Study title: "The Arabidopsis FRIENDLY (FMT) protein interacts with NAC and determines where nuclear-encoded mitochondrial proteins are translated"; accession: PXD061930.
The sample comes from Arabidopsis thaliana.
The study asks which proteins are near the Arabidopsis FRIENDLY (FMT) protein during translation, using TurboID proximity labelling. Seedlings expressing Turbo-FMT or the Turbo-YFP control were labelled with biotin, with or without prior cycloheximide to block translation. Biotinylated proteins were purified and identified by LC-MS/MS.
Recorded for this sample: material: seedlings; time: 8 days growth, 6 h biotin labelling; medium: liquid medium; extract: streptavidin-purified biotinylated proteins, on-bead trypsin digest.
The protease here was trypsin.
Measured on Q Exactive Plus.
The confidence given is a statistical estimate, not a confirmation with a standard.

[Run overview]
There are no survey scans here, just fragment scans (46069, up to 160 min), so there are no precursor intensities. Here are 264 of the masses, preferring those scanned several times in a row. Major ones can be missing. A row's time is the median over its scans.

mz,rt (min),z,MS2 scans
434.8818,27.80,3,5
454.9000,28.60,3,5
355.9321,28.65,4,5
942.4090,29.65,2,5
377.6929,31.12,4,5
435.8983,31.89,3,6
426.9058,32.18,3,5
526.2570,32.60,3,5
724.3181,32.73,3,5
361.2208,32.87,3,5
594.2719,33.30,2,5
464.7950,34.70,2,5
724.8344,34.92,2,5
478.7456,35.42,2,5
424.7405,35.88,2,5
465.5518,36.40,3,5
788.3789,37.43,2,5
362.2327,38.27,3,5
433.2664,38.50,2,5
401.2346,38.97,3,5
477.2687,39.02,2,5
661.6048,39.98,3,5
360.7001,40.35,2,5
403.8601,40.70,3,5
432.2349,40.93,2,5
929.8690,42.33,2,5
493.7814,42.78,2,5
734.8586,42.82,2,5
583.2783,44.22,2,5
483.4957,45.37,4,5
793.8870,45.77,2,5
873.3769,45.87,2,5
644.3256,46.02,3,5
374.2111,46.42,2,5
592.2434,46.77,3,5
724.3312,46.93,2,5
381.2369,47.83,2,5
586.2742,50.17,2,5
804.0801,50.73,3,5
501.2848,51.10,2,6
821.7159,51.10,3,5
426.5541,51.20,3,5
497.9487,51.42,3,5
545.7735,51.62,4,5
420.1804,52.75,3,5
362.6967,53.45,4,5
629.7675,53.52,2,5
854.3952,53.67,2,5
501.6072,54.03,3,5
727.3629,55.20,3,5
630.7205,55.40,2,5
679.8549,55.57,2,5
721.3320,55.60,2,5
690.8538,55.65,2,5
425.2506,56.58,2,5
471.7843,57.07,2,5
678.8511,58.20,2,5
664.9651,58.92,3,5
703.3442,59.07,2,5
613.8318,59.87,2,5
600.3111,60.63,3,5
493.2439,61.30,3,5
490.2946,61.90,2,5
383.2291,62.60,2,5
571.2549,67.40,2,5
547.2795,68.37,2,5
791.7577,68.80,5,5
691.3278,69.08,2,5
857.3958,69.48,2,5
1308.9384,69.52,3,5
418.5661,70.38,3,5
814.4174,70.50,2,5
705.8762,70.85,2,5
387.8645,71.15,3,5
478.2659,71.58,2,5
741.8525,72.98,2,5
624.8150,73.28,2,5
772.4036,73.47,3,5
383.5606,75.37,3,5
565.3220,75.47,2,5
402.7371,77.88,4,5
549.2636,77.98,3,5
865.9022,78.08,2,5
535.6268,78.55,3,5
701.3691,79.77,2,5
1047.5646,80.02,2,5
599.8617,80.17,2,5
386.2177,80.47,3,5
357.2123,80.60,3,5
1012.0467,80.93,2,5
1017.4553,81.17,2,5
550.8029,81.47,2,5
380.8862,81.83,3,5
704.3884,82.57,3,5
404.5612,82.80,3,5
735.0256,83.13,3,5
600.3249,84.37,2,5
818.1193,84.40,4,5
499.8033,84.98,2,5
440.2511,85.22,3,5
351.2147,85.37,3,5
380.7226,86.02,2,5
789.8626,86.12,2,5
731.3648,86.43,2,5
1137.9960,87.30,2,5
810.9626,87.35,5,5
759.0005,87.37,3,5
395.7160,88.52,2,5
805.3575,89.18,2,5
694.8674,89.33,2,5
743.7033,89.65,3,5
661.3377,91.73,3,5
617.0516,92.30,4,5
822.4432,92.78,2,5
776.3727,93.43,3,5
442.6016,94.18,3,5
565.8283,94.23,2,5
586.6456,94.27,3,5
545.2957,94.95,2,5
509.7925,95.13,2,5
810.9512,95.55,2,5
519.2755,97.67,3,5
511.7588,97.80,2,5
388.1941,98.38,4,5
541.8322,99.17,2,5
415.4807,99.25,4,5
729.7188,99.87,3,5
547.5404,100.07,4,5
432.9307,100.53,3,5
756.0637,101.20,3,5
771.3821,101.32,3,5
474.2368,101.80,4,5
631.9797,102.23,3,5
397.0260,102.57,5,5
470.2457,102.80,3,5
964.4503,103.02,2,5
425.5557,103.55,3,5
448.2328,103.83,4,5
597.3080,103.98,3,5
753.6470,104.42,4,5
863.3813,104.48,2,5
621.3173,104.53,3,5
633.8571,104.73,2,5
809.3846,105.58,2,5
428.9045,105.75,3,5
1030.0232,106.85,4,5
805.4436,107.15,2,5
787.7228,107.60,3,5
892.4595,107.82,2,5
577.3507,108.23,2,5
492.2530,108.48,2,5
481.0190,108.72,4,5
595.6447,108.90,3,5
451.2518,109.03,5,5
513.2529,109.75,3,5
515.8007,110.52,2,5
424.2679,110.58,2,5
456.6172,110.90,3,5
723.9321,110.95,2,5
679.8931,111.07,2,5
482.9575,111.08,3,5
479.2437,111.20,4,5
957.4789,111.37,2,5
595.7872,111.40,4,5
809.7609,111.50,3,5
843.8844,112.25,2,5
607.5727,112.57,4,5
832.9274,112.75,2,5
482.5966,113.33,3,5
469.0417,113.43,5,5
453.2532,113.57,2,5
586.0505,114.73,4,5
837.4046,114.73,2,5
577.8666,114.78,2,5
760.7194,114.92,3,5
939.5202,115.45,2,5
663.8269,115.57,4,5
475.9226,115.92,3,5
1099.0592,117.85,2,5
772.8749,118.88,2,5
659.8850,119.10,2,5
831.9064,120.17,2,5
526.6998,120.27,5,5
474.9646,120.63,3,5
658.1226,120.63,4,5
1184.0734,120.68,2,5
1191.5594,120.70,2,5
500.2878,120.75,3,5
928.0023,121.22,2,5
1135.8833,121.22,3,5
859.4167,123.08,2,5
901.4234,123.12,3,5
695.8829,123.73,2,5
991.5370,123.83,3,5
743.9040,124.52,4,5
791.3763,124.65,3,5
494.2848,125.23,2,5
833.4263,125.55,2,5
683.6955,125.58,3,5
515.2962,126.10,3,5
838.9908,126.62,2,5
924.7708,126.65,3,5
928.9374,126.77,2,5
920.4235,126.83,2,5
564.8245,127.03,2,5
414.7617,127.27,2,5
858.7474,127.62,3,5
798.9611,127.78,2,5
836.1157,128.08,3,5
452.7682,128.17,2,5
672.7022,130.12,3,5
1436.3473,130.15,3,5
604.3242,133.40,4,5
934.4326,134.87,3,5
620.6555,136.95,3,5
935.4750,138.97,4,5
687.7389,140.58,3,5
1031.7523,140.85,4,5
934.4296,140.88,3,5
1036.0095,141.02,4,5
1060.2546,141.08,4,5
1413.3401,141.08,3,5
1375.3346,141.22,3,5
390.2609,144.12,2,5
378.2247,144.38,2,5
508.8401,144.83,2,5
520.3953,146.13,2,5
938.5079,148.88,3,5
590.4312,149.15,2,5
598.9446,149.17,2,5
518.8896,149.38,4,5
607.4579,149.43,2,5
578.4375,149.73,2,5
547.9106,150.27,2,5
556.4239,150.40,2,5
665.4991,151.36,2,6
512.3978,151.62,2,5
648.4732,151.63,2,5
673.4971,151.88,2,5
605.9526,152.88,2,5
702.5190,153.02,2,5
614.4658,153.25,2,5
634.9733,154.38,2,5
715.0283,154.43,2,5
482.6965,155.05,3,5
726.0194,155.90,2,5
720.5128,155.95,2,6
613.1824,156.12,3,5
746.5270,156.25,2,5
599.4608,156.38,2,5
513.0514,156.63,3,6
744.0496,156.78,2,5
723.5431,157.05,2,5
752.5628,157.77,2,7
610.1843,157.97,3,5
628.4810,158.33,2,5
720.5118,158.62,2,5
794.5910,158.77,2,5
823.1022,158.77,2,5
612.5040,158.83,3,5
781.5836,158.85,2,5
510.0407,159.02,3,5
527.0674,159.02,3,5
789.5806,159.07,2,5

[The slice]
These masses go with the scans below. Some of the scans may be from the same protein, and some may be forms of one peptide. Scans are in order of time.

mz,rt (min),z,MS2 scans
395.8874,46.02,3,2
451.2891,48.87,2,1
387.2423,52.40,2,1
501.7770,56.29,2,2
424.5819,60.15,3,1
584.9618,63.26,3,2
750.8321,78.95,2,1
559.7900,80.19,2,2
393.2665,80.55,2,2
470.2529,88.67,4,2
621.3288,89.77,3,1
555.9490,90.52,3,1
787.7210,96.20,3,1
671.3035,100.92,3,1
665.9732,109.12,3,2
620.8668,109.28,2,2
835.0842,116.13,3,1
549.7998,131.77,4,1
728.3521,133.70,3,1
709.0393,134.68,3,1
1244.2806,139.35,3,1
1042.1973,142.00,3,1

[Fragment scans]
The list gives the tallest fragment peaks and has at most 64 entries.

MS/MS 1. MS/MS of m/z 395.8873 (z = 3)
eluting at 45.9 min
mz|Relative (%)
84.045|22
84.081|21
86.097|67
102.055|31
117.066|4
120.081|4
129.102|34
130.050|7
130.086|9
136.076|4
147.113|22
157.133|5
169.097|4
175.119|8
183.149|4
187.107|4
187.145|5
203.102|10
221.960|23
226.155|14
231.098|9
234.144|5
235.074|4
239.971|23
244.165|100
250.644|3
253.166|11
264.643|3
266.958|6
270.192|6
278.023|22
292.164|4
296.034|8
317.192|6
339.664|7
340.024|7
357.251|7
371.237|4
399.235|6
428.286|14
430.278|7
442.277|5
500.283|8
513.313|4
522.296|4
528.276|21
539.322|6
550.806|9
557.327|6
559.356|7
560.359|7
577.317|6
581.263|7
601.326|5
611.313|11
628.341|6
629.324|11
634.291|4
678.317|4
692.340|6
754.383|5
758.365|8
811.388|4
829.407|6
Fragment annotation:
147.11  y1 +K
244.17  y2 +P
357.25  y3 +I
428.29  y4 +A
557.33  y5 +E
270.19  b2 +LR
399.24  b3 +E
528.28  b4 +E
264.64  b4²⁺
629.32  b5 +T
758.37  b6 +E
829.41  b7 +A
129.10  y1-H2O
130.09  y1-NH3
226.16  y2-H2O
539.32  y5-H2O
253.17  b2-NH3
611.31  b5-H2O
811.39  b7-H2O
371.24  a3
500.28  a4
601.33  a5
203.10  internal ET-CO
231.10  internal ET
84.05  imm. E-H2O
84.08  imm. K-NH3
86.10  imm. L/I
102.06  imm. E
Peptide candidates: {"LREETEAIPK": "firm, 99%"}

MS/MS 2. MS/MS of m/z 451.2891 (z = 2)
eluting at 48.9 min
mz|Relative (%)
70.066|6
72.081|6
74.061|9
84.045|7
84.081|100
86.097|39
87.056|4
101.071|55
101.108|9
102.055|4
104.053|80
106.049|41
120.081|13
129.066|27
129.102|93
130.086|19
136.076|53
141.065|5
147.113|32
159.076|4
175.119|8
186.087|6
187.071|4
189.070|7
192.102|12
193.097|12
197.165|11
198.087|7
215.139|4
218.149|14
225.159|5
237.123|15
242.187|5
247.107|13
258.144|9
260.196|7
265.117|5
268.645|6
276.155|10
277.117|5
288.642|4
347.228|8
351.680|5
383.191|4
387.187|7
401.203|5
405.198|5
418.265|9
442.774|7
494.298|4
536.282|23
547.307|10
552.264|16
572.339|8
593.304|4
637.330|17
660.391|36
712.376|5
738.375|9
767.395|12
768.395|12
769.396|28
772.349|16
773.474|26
Fragment annotation:
147.11  y1 +K
260.20  y2 +L
347.23  y3 +S
418.27  y4 +A
547.31  y5 +E
660.39  y6 +I
773.47  y7 +L
242.19  b2 +KL
129.10  y1-H2O
130.09  y1-NH3
225.16  b2-NH3
101.11  a1
442.77  prec-NH3²⁺
401.20  internal IEAS
84.05  imm. E-H2O
84.08  imm. K-NH3
86.10  imm. L/I
102.06  imm. E
Peptide candidates: {"KLIEASLK": "firm, 99%"}

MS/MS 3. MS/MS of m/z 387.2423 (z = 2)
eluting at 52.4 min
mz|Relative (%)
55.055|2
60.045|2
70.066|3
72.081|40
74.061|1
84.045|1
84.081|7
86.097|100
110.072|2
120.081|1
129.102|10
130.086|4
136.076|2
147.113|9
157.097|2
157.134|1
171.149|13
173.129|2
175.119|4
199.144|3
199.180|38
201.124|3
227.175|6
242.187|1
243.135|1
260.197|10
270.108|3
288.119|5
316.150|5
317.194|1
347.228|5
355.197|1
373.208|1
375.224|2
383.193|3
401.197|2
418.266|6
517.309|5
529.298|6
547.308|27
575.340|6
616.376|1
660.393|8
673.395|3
Relative to scan 2, this peptide measures about 128.09 Da lighter. Recurring here: scan 2's y1, y2, y3, y4, y5 and y6.
Fragment annotation:
147.11  y1 +K
260.20  y2 +L
347.23  y3 +S
418.27  y4 +A
547.31  y5 +E
660.39  y6 +I
227.18  b2 +LI
129.10  y1-H2O
130.09  y1-NH3
242.19  y2-H2O
201.12  y4-NH3²⁺
529.30  y5-H2O
199.18  a2
243.14  internal IE
270.11  internal EAS-H2O
288.12  internal EAS
60.05  imm. S
84.05  imm. E-H2O
84.08  imm. K-NH3
86.10  imm. L/I
Peptide candidates: {"LIEASLK": "good, 95%"}

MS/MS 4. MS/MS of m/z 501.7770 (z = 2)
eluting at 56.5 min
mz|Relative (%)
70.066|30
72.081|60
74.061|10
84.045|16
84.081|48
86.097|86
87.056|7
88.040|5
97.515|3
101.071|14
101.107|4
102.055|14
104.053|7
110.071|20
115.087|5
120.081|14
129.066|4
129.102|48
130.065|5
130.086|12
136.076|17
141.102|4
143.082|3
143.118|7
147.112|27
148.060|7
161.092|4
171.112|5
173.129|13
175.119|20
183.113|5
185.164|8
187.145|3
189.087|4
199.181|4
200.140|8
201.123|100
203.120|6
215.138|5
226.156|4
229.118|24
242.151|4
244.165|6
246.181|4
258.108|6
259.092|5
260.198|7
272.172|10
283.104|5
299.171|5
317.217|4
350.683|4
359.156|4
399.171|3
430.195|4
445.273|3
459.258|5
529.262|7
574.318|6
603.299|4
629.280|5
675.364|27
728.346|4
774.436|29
Fragment annotation:
147.11  y1 +K
246.18  y2 +V
317.22  y3 +A
445.27  y4 +Q
574.32  y5 +E
675.36  y6 +T
774.44  y7 +V
229.12  b2 +DI
129.10  y1-H2O
130.09  y1-NH3
88.04  a1
201.12  a2
143.12  internal AV-CO
171.11  internal AV
258.11  internal EQ
299.17  internal QAV
359.16  internal TEQ
430.20  internal TEQA
72.08  imm. V
74.06  imm. T
84.05  imm. E-H2O
84.08  imm. K-NH3
86.10  imm. L/I
101.07  imm. Q
101.11  imm. K
102.06  imm. E
Peptide candidates: {"DIVTEQAVK": "firm, 99%"}

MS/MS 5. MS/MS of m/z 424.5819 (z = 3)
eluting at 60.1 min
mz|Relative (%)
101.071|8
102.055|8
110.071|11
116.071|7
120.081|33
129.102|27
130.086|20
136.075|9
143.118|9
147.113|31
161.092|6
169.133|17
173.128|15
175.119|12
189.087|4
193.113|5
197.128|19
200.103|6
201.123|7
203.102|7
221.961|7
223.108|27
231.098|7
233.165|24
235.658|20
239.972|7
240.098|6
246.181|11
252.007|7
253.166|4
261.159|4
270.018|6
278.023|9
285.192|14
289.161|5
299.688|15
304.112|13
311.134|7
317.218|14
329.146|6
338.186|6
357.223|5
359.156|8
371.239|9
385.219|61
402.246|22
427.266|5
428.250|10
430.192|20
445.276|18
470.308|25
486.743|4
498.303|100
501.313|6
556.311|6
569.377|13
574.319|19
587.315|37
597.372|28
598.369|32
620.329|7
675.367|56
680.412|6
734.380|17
Compared with scan 4, the neutral mass is about 269.18 Da heavier. The peaks in common include that scan's y1, y2, y3, y4, y5 and y6. Shifted by that mass: scan 4's b2 to 498.30 (b4 here).
Fragment annotation:
147.11  y1 +K
246.18  y2 +V
317.22  y3 +A
445.28  y4 +Q
574.32  y5 +E
675.37  y6 +T
338.19  y6²⁺
385.22  b3 +LRD
193.11  b3²⁺
498.30  b4 +I
597.37  b5 +V
129.10  y1-H2O
130.09  y1-NH3
427.27  y4-H2O
428.25  y4-NH3
556.31  y5-H2O
253.17  b2-NH3
680.41  b6-H2O
357.22  a3
470.31  a4
569.38  a5
173.13  internal VT-CO
200.10  internal QA
201.12  internal VT
203.10  internal TE-CO
231.10  internal TE
311.13  internal EQA-H2O
329.15  internal EQA
359.16  internal TEQ
430.19  internal TEQA
101.07  imm. Q
102.06  imm. E
Peptide candidates: {"LRDIVTEQAVK": "firm, 99%"}

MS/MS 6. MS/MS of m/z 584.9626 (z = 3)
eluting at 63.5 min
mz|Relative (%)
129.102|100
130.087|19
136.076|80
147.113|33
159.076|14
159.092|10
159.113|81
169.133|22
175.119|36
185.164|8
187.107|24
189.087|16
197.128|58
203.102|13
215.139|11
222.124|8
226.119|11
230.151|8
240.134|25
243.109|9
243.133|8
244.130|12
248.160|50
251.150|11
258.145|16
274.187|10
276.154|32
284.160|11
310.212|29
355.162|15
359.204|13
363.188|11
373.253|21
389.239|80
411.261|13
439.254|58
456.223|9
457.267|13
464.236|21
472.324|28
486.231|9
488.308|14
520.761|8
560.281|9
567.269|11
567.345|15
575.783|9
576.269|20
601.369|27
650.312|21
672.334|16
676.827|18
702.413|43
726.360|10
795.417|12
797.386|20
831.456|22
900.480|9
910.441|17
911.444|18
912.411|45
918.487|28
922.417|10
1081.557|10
Fragment annotation:
175.12  y1 +R
274.19  y2 +V
373.25  y3 +V
472.32  y4 +V
601.37  y5 +E
702.41  y6 +T
831.46  y7 +E
918.49  y8 +S
1081.56  y9 +Y
187.11  b2 +SV
672.33  b6
922.42  b8 +YS
900.48  y8-H2O
159.11  a2
486.23  internal DKNQ
136.08  imm. Y
Peptide candidates: {"SVDKNQYSETEVVVR": "firm, 99%"}
Probable second peptide in the scan: EKDFWTDTK, charge 2, m/z 585.28; its peaks: y1 147.11, y2 248.16, b2 258.15, y3 363.19, y4 464.24, y5 650.31, y6 797.39, y7 912.41

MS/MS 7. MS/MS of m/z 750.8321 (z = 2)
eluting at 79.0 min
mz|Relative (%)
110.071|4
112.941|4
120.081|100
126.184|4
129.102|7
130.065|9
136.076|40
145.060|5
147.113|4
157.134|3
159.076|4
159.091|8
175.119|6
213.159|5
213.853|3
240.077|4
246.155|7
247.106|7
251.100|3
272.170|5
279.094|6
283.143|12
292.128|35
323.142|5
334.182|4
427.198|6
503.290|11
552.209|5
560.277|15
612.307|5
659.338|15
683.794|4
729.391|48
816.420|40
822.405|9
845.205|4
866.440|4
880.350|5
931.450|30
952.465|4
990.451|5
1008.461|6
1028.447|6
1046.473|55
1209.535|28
Fragment annotation:
503.29  y4
729.39  y6 +PE
816.42  y7 +S
931.45  y8 +D
1046.47  y9 +D
1209.54  y10 +Y
145.06  b2 +SG
292.13  b3 +F
1028.45  y9-H2O
552.21  b5-H2O
612.31  internal PETQR
120.08  imm. F
136.08  imm. Y
Peptide candidates: {"SGFYDDSPETQRV": "firm, 99%"}

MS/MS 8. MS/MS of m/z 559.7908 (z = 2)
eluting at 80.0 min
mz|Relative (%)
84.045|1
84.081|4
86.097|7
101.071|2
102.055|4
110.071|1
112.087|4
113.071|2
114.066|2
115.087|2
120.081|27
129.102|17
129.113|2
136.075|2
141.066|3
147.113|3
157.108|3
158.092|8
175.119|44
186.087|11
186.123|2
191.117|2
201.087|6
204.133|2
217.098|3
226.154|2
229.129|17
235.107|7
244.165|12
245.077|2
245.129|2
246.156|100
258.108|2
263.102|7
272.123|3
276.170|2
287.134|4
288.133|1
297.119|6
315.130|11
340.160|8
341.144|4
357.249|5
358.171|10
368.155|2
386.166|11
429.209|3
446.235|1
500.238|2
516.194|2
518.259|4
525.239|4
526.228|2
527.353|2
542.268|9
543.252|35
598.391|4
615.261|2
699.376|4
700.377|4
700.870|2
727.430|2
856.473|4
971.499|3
Fragment annotation:
147.11  y1 +K
244.17  y2 +P
357.25  y3 +L
527.35  y5 +AV
598.39  y6 +A
727.43  y7 +E
856.47  y8 +E
971.50  y9 +D
263.10  b2 +FD
129.10  y1-H2O
226.15  y2-H2O
235.11  a2
84.05  imm. E-H2O
84.08  imm. K-NH3
86.10  imm. L/I
102.06  imm. E
120.08  imm. F
Peptide candidates: {"FDEEAAVLPK": "firm, 99%"}

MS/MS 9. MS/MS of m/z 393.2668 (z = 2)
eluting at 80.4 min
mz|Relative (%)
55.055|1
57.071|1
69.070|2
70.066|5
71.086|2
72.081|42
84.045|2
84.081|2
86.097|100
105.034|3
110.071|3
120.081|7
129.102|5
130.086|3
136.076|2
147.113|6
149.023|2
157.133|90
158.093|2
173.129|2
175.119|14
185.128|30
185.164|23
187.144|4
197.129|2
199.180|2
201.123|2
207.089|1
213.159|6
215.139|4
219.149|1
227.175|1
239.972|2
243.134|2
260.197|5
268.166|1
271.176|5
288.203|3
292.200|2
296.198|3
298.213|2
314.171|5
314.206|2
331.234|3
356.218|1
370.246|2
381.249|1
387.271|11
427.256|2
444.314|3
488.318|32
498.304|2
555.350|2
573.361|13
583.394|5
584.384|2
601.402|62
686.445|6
Fragment annotation:
175.12  y1 +R
288.20  y2 +L
387.27  y3 +V
488.32  y4 +T
601.40  y5 +L
185.13  b2 +AI
298.21  b3 +L
158.09  y1-NH3
271.18  y2-NH3
370.25  y3-NH3
583.39  y5-H2O
292.20  y5-H2O²⁺
381.25  b4-H2O
157.13  a2
173.13  internal TV-CO
185.16  internal VL-CO
187.14  internal LT-CO
197.13  internal LT-H2O
199.18  internal IL-CO
201.12  internal TV
213.16  internal VL
215.14  internal LT
227.18  internal IL
296.20  internal LTV-H2O
314.21  internal LTV
72.08  imm. V
86.10  imm. L/I
Peptide candidates: {"AILTVLR": "firm, 99%"}

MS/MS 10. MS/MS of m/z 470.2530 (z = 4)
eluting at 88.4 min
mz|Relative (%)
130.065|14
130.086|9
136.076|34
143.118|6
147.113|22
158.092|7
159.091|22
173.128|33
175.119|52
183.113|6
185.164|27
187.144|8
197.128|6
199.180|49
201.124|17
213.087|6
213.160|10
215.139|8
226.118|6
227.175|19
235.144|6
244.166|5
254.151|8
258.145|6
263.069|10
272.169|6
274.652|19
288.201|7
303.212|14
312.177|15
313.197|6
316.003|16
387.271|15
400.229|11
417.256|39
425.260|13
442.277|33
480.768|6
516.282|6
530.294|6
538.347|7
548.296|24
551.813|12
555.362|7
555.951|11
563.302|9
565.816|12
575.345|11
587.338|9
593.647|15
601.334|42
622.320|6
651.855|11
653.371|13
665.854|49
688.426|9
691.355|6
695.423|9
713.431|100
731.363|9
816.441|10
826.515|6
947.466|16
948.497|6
Fragment annotation:
175.12  y1 +R
272.17  y2 +P
713.43  y5 +RVW
826.52  y6 +I
622.32  y10²⁺
665.85  y11²⁺ +S
227.18  b2 +LL
158.09  y1-NH3
530.29  b5-H2O
199.18  a2
136.08  imm. Y
159.09  imm. W
Peptide candidates: {"LLYTGSSNSEIRVWPR": "tentative, 55%"}

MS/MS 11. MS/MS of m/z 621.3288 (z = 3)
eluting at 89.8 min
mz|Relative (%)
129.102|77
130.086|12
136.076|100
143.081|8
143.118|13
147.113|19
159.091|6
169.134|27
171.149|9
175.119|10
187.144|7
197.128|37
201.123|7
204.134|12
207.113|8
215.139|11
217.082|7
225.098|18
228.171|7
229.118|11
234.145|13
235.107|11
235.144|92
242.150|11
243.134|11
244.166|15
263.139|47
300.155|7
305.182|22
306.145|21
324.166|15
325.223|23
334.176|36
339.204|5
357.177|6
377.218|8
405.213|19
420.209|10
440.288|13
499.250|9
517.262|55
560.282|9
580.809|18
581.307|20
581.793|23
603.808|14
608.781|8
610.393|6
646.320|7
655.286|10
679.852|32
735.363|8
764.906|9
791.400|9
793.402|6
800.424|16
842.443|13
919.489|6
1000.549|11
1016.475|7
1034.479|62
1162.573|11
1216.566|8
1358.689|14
Fragment annotation:
147.11  y1 +K
234.15  y2 +S
305.18  y3 +A
420.21  y4 +N[Deamidated]
517.26  y5 +P
735.36  y7 +AF
1034.48  y10 +PSD
1162.57  y11 +K
581.79  y11²⁺
1358.69  y13 +PV
679.85  y13²⁺
764.91  y15²⁺ +AV
800.42  y16²⁺ +A
263.14  b2 +VY
334.18  b3 +A
405.21  b4 +A
129.10  y1-H2O
130.09  y1-NH3
499.25  y5-H2O
646.32  y6-H2O
1016.48  y10-H2O
235.14  a2
377.22  a4
143.08  internal AA
169.13  internal VP-CO
197.13  internal VP
207.11  internal YA-CO
228.17  internal VK
235.11  internal YA
242.15  internal AAV
306.15  internal YAA
325.22  internal PVK
339.20  internal AAVP
136.08  imm. Y
Peptide candidates: {"VYAAVPVKPSDAFPN[Deamidated]ASK": "firm, 99%"}

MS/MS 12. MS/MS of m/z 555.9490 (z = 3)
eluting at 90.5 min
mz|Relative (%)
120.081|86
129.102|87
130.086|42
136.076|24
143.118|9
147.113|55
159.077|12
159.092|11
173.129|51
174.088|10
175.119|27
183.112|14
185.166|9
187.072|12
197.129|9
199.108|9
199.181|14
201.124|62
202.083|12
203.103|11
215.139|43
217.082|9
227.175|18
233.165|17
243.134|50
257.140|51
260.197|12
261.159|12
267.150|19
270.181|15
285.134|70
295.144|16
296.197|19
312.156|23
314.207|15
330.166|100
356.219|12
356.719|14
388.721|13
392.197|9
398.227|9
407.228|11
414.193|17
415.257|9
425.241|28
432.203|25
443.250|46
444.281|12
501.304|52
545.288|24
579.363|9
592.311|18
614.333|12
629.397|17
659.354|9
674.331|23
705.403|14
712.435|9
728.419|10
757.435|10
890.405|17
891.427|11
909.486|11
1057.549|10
Fragment annotation:
147.11  y1 +K
260.20  y2 +L
444.28  y4 +PS
501.30  y5 +G
629.40  y6 +K
388.72  y7²⁺ +M[Oxidation]
285.13  b2 +HF
432.20  b3 +F
545.29  b4 +L
674.33  b5 +E
890.41  b7 +TD
129.10  y1-H2O
130.09  y1-NH3
712.44  y7-CH4SO
356.72  y7-CH4SO²⁺
1057.55  y10-CH4SO
414.19  b3-H2O
257.14  a2
120.08  imm. F
Peptide candidates: {"HFFLETDM[Oxidation]KGPSLK": "firm, 99%"}

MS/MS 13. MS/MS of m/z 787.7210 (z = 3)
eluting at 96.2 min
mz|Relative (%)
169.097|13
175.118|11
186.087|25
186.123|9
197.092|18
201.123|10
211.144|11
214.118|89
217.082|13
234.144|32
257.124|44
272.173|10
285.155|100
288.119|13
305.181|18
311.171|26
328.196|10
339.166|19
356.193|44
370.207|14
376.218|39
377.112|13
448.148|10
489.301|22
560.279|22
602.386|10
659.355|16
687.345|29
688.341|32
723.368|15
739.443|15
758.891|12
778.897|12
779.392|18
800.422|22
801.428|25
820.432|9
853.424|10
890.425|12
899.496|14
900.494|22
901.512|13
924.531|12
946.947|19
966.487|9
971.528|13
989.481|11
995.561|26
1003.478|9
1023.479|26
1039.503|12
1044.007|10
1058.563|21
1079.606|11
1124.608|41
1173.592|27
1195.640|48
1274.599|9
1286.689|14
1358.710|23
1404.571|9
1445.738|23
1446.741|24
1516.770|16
Fragment annotation:
234.14  y2 +SK
305.18  y3 +A
376.22  y4 +A
489.30  y5 +I
602.39  y6 +L
739.44  y7 +H
924.53  y9 +NA
995.56  y10 +A
1124.61  y11 +E
1195.64  y12 +A
1358.71  y13 +Y
1445.74  y14 +S
723.37  y14²⁺
1516.77  y15 +A
758.89  y15²⁺
946.95  y18²⁺ +NDM[Oxidation]
1003.48  y19²⁺ +I
214.12  b2 +VN
285.16  b3 +A
356.19  b4 +A
197.09  b2-NH3
339.17  b4-NH3
186.12  a2
328.20  a4
186.09  internal NA
257.12  internal NAA
370.21  internal NAAI
377.11  internal NDM[Oxidation]
448.15  internal NDM[Oxidation]A
1446.74  y14 M+1
Peptide candidates: {"VNAAINDM[Oxidation]ASYAEANAHLIAASK": "firm, 99%"}

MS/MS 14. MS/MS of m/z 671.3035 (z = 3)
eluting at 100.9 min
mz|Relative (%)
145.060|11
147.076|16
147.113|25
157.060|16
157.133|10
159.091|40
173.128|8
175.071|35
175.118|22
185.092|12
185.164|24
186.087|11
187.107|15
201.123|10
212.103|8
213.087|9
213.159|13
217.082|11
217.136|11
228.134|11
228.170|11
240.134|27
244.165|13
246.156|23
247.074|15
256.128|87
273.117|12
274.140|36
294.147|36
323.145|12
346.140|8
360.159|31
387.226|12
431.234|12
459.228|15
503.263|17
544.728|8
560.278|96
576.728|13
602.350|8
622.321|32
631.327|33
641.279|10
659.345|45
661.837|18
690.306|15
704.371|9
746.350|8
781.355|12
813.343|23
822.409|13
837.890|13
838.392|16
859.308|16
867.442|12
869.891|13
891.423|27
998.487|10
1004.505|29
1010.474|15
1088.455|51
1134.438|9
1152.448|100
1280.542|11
Fragment annotation:
147.11  y1 +K
294.15  y2 +M[Oxidation]
1152.45  y9
576.73  y9²⁺
1280.54  y10 +K
690.31  y11²⁺ +V
813.34  y13²⁺ +MD
869.89  y14²⁺ +L
175.07  b2 +SS
274.14  b3 +V
387.23  b4 +L
1088.46  y9-CH4SO
1134.44  y9-H2O
544.73  y9-CH4SO²⁺
837.89  y14-CH4SO²⁺
157.06  b2-H2O
256.13  b3-H2O
147.08  a2
346.14  internal MDV
360.16  internal LMD
431.23  internal SVLM
459.23  internal VLMD
159.09  imm. W
838.39  y14-CH4SO²⁺ M+1
Peptide candidates: {"SSVLMDVKPWDDETDM[Oxidation]K": "firm, 99%"}

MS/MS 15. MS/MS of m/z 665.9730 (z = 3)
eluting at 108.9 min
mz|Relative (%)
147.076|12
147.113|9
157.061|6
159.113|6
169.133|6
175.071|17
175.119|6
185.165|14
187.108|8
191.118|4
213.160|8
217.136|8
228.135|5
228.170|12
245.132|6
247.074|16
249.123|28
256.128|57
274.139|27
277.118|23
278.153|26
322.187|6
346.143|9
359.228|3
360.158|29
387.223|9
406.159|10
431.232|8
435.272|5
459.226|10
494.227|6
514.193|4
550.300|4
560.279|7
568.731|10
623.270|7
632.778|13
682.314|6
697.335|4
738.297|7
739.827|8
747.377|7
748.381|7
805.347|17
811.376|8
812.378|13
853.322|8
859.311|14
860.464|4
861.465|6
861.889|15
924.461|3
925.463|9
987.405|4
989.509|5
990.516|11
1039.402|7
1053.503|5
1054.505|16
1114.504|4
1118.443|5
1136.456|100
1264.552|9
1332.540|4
Relative to scan 14, the neutral mass is about 15.99 Da lighter. Recurring here: that scan's b2, b3, b4 and y1. Moved by the same mass, divided by the ion's charge: scan 14's y2 to 278.15, y9 to 1136.46, y9²⁺ to 568.73, y10 to 1264.55, y11²⁺ to 682.31.
Fragment annotation:
147.11  y1 +K
278.15  y2 +M
494.23  y4 +TD
623.27  y5 +E
738.30  y6 +D
853.32  y7 +D
1039.40  y8 +W
1136.46  y9 +P
568.73  y9²⁺
1264.55  y10 +K
632.78  y10²⁺
682.31  y11²⁺ +V
739.83  y12²⁺ +D
805.35  y13²⁺ +M
861.89  y14²⁺ +L
175.07  b2 +SS
274.14  b3 +V
387.22  b4 +L
1118.44  y9-H2O
157.06  b2-H2O
256.13  b3-H2O
147.08  a2
359.23  a4
159.11  internal SV-CO
185.17  internal VL-CO
187.11  internal SV
213.16  internal VL
217.14  internal LM-CO
228.17  internal VK
245.13  internal LM
247.07  internal MD
346.14  internal MDV
360.16  internal LMD
431.23  internal SVLM
459.23  internal VLMD
514.19  internal PWDD
Peptide candidates: {"SSVLMDVKPWDDETDMK": "firm, 99%"}

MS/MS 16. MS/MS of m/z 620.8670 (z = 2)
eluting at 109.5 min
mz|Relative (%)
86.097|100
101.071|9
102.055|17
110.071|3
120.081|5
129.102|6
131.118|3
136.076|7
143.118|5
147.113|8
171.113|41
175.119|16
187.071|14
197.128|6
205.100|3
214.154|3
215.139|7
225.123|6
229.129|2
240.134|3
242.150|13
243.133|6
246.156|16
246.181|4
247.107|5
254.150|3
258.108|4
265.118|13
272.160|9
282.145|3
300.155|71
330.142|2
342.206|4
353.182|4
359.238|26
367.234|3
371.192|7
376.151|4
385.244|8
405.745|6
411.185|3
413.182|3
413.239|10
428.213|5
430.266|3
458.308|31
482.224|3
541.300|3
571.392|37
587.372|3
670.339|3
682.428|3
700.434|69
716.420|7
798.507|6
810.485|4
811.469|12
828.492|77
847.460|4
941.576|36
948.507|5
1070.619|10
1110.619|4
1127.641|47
Fragment annotation:
175.12  y1 +R
246.16  y2 +A
359.24  y3 +I
458.31  y4 +V
571.39  y5 +L
700.43  y6 +E
828.49  y7 +Q
941.58  y8 +L
1070.62  y9 +E
1127.64  y10 +G
171.11  b2 +IG
300.16  b3 +E
413.24  b4 +L
541.30  b5 +Q
670.34  b6 +E
229.13  y2-NH3
682.43  y6-H2O
342.21  y6-NH3²⁺
810.49  y7-H2O
811.47  y7-NH3
405.75  y7-H2O²⁺
1110.62  y10-NH3
282.15  b3-H2O
143.12  a2
272.16  a3
385.24  a4
187.07  internal GE
214.15  internal LQ-CO
215.14  internal EL-CO
225.12  internal EL-H2O
242.15  internal LQ
243.13  internal EL
258.11  internal QE
353.18  internal ELQ-H2O
371.19  internal ELQ
428.21  internal GELQ
86.10  imm. L/I
101.07  imm. Q
102.06  imm. E
Peptide candidates: {"IGELQELVIAR": "firm, 99%"}

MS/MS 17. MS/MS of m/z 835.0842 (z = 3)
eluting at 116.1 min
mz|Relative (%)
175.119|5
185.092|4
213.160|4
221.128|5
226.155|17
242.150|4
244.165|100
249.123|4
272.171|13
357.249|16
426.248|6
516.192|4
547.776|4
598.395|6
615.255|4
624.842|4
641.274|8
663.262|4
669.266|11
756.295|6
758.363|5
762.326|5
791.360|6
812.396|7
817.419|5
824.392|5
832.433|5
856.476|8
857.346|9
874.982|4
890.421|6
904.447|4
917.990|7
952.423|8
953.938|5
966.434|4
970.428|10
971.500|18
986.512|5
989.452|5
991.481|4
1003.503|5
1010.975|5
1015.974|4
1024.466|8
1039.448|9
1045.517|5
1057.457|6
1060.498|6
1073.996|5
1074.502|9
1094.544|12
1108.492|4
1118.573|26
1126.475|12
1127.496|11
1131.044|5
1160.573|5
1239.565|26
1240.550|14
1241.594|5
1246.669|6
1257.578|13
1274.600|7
Relative to scan 8, this peptide measures about 1384.66 Da heavier. Shared peaks include that scan's y2, y3, y6, y8 and y9.
Fragment annotation:
244.17  y2 +PK
357.25  y3 +L
598.40  y6 +AAV
856.48  y8 +EE
971.50  y9 +D
1118.57  y10 +F
1246.67  y11 +K
917.99  y17²⁺
986.51  y18²⁺ +H
669.27  b5
756.30  b6 +S
857.35  b7 +T
970.43  b8 +L
1057.46  b9 +S
1257.58  b11 +SL
824.39  b14²⁺ +KFD
1024.47  b18²⁺
1074.00  b19²⁺ +V
226.16  y2-H2O
952.42  b8-H2O
1039.45  b9-H2O
1126.48  b10-H2O
1239.57  b11-H2O
1240.55  b11-NH3
758.36  b13-NH3²⁺
213.16  internal VL
242.15  internal AAV
1074.50  b19²⁺ M+1
Peptide candidates: {"[Gln->pyro-Glu]-QYEQHSTLSSLKFDEEAAVLPK": "firm, 99%"}

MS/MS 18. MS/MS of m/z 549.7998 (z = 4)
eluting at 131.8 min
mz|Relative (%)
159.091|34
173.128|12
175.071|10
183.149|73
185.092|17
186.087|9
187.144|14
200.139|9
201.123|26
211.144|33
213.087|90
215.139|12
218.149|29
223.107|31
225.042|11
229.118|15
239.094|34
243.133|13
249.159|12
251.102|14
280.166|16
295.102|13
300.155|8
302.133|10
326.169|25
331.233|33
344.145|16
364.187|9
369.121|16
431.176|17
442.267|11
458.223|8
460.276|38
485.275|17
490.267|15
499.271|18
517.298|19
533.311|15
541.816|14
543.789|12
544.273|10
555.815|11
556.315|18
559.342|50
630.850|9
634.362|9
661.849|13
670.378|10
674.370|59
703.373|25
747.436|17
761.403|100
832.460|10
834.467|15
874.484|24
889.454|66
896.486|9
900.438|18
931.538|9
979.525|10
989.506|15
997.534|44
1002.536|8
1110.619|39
Fragment annotation:
218.15  y2 +AK
331.23  y3 +L
460.28  y4 +E
559.34  y5 +V
674.37  y6 +D
761.40  y7 +S
874.48  y8 +L
989.51  y9 +D
543.79  y10²⁺ +P
533.31  b4
634.36  b5 +T
747.44  b6 +L
834.47  b7 +S
997.53  b8 +Y
499.27  b8²⁺
1110.62  b9 +L
555.82  b9²⁺
661.85  b11²⁺ +PD
200.14  y2-H2O
201.12  y2-NH3
442.27  y4-H2O
979.53  b8-H2O
490.27  b8-H2O²⁺
183.15  internal LP-CO
185.09  internal PD-CO
187.14  internal TL-CO
211.14  internal LP
213.09  internal PD
215.14  internal TL
223.11  internal SY-CO
229.12  internal DL
243.13  internal EL
251.10  internal SY
302.13  internal SDV
326.17  internal LPD
344.15  internal DVE
364.19  internal LSY
431.18  internal DLSD
Peptide candidates: {"KKFETLSYLPDLSDVELAK": "firm, 99%"}

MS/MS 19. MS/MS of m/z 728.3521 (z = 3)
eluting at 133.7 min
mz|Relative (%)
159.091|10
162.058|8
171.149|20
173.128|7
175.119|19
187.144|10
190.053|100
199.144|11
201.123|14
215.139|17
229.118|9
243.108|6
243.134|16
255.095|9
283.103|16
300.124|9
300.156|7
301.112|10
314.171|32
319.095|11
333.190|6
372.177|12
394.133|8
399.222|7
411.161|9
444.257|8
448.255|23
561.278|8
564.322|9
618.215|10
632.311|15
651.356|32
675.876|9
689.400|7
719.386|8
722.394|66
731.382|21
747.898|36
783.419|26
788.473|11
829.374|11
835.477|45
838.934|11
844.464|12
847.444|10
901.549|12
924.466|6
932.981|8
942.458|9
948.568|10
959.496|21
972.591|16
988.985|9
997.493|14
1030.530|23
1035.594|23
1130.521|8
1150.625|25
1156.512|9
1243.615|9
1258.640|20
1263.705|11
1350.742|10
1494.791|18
Fragment annotation:
175.12  y1 +R
564.32  y4 +FNK
651.36  y5 +S
722.39  y6 +A
835.48  y7 +I
948.57  y8 +L
1035.59  y9 +S
1150.63  y10 +D
1263.71  y11 +L
1350.74  y12 +S
675.88  y12²⁺
719.39  y13²⁺ +S
1494.79  y14 +G
747.90  y14²⁺
783.42  y15²⁺ +A
847.44  y16²⁺ +Q
932.98  y18²⁺ +GN
997.49  y19²⁺ +E
190.05  b1 +[Acetyl]-M[Oxidation]
319.10  b2 +E
618.22  b5 +GNQ
838.93  y16-NH3²⁺
924.47  y18-NH3²⁺
988.99  y19-NH3²⁺
255.10  b2-CH4SO
162.06  a1
173.13  internal SL-CO
201.12  internal SL
229.12  internal LD
243.11  internal NQ
283.10  internal EGN-H2O
301.11  internal EGN
Peptide candidates: {"[Acetyl]-M[Oxidation]EGNQAGSSLDSLIASFNKR": "firm, 99%"}
Probable second peptide in the scan: VVDLADIVANNWK, charge 2, m/z 728.89; its peaks: b2 199.14, b3 314.17, y2 333.19, y4 561.28, y5 632.31, y6 731.38, y7 844.46, y8 959.50, y9 1030.53, y11 1258.64

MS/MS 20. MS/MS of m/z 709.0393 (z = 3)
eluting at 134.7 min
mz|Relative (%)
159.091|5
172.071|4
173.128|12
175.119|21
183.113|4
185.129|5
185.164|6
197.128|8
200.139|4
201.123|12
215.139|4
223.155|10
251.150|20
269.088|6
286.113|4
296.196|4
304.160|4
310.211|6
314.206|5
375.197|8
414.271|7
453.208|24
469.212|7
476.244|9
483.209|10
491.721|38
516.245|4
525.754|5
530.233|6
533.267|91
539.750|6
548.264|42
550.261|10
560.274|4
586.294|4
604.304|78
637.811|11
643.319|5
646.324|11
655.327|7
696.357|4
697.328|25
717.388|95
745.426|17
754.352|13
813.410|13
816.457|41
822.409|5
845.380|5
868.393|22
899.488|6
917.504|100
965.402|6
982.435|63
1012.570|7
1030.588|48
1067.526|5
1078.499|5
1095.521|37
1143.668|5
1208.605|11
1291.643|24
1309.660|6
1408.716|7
Fragment annotation:
175.12  y1 +R
304.16  y2 +E
375.20  y3 +A
476.24  y4 +T
533.27  y5 +G
604.30  y6 +A
717.39  y7 +I
816.46  y8 +V
917.50  y9 +T
1030.59  y10 +L
1143.67  y11 +L
251.15  b2 +HL
453.21  b4 +SD
550.26  b5 +P
697.33  b6 +F
754.35  b7 +G
868.39  b8 +N
982.44  b9 +N
491.72  b9²⁺
1095.52  b10 +L
548.26  b10²⁺
1208.61  b11 +L
1309.66  b12 +T
655.33  b12²⁺
1408.72  b13 +V
516.25  y5-NH3
586.29  y6-H2O
899.49  y9-H2O
1012.57  y10-H2O
965.40  b9-NH3
483.21  b9-NH3²⁺
1078.50  b10-NH3
539.75  b10-NH3²⁺
1291.64  b12-H2O
646.32  b12-H2O²⁺
223.16  a2
1067.53  a10
172.07  internal GN
173.13  internal LS-CO
183.11  internal LS-H2O
185.13  internal IA
197.13  internal LT-H2O
201.12  internal LS
215.14  internal LT
286.11  internal GNN
296.20  internal LTV-H2O
314.21  internal LTV
530.23  internal PFGNN
643.32  internal PFGNNL
Peptide candidates: {"HLSDPFGNNLLTVIAGTAER": "firm, 99%"}

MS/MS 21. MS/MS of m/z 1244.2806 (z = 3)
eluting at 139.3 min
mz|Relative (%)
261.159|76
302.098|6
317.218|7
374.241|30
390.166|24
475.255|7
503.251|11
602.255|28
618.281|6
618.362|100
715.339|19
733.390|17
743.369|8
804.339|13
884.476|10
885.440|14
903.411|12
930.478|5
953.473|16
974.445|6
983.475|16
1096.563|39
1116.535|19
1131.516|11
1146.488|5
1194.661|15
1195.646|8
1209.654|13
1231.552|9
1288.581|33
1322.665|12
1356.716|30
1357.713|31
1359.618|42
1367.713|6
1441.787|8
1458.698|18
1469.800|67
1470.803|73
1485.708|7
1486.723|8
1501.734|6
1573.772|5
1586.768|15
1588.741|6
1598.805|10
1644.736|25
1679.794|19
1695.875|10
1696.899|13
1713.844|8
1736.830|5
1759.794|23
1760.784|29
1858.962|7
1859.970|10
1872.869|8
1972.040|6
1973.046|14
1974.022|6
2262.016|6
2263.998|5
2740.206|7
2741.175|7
Fragment annotation:
317.22  y3 +LGK
618.36  y6 +PFG
733.39  y7 +D
953.47  y9 +GY
1116.54  y10 +Y
1231.55  y11 +D
1288.58  y12 +G
1359.62  y13 +A
1458.70  y14 +V
1644.74  y16 +GE
1759.79  y17 +N[Deamidated]
1872.87  y18 +L
2262.02  y21 +PEY
1131.52  y21²⁺
261.16  b2 +IF
374.24  b3 +L
1356.72  b12
1469.80  b13 +I
1695.88  b15 +PE
1858.96  b16 +Y
1972.04  b17 +L
1209.65  b11-H2O
302.10  internal N[Deamidated]GE
390.17  internal PEY
503.25  internal IPEY
618.28  internal PEYLN[Deamidated]
1357.71  b12 M+1
1470.80  b13 M+1
1760.78  y17 M+1
1859.97  b16 M+1
1973.05  b17 M+1
Peptide candidates: {"IFLPDGLLDRSEIPEYLN[Deamidated]GEVAGDYGYDPFGLGK": "good, 90%"}

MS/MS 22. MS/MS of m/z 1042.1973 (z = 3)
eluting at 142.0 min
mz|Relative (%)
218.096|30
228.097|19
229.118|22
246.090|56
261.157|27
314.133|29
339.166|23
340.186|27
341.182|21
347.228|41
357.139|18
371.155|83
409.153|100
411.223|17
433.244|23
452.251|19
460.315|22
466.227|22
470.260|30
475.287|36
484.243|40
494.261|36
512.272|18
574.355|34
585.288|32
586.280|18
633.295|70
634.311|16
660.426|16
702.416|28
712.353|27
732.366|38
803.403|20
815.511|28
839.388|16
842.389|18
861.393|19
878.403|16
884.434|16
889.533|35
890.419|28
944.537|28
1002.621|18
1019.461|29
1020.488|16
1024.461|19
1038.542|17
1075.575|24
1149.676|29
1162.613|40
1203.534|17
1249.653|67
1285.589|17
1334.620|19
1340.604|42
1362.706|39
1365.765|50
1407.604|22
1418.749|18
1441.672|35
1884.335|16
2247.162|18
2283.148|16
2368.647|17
Fragment annotation:
347.23  y3 +SIK
475.29  y4 +Q
574.36  y5 +V
702.42  y6 +Q
944.54  y8 +EL
1075.58  y9 +M
1162.61  y10 +S
1249.65  y11 +S
246.09  b2 +NM
409.15  b3 +Y
878.40  b8
218.10  a2
470.26  internal ELQV
484.24  internal PDLSA
Peptide candidates: {"NMYPASTIPDLSAIDTALSSMELQVQSIK picked at isotope +1": "good, 90%"}

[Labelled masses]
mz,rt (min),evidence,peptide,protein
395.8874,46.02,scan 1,LREETEAIPK,At3g60660
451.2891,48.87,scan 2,KLIEASLK,At3g60660
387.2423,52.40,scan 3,LIEASLK,At3g60660
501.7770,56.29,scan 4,DIVTEQAVK,At3g60660
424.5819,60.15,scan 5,LRDIVTEQAVK,At3g60660
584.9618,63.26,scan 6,SVDKNQYSETEVVVR,MEB1
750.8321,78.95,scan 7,SGFYDDSPETQRV,MEB1
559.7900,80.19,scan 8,FDEEAAVLPK,At3g60660
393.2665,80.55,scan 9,AILTVLR,At3g60660
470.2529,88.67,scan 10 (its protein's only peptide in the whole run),LLYTGSSNSEIRVWPR (uncertain),"Uncharacterized protein (A0A178W349), if the peptide is right (rests on one peptide)"
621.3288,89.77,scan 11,VYAAVPVKPSDAFPN[Deamidated]ASK,At5g19510
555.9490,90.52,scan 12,HFFLETDM[Oxidation]KGPSLK,At3g60660
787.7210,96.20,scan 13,VNAAINDM[Oxidation]ASYAEANAHLIAASK,At3g60660
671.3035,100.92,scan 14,SSVLMDVKPWDDETDM[Oxidation]K,At5g19510
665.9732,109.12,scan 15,SSVLMDVKPWDDETDMK,At5g19510
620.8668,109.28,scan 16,IGELQELVIAR,At3g60660
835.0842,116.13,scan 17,[Gln->pyro-Glu]-QYEQHSTLSSLKFDEEAAVLPK,At3g60660
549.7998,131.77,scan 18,KKFETLSYLPDLSDVELAK,RBCS-2B (or a close relative)
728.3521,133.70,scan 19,[Acetyl]-M[Oxidation]EGNQAGSSLDSLIASFNKR,At3g60660
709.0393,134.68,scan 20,HLSDPFGNNLLTVIAGTAER,LHCB5
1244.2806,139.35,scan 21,IFLPDGLLDRSEIPEYLN[Deamidated]GEVAGDYGYDPFGLGK,LHCB5
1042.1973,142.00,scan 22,NMYPASTIPDLSAIDTALSSMELQVQSIK picked at isotope +1,At3g60660

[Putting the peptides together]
- Scans 1, 2, 3, 4, 5, 8, 9, 12, 13, 16, 17, 19 and 22: 13 peptides of SKA complex subunit 1 homolog (At3g60660, Q9LZZ7). These scans cover residues 1-60, 63-72, 75-82, 120-141, 175-197, 211-221, 224-237 and 244-250 of its 272 residues.
- Scans 6 and 7: 2 peptides of Membrane protein of ER body 1 (MEB1, Q8W4P8). These scans cover residues 63-77 and 599-611 of its 611 residues.
- Scans 11, 14 and 15: 2 peptides of Elongation factor 1-beta 2 (At5g19510, Q9SCX3). These scans cover residues 39-56 and 136-152 of its 224 residues.
- Scans 20 and 21: 2 peptides of Chlorophyll a-b binding protein CP26, chloroplastic (LHCB5, Q9XF89). These scans cover residues 69-102 and 257-276 of its 280 residues.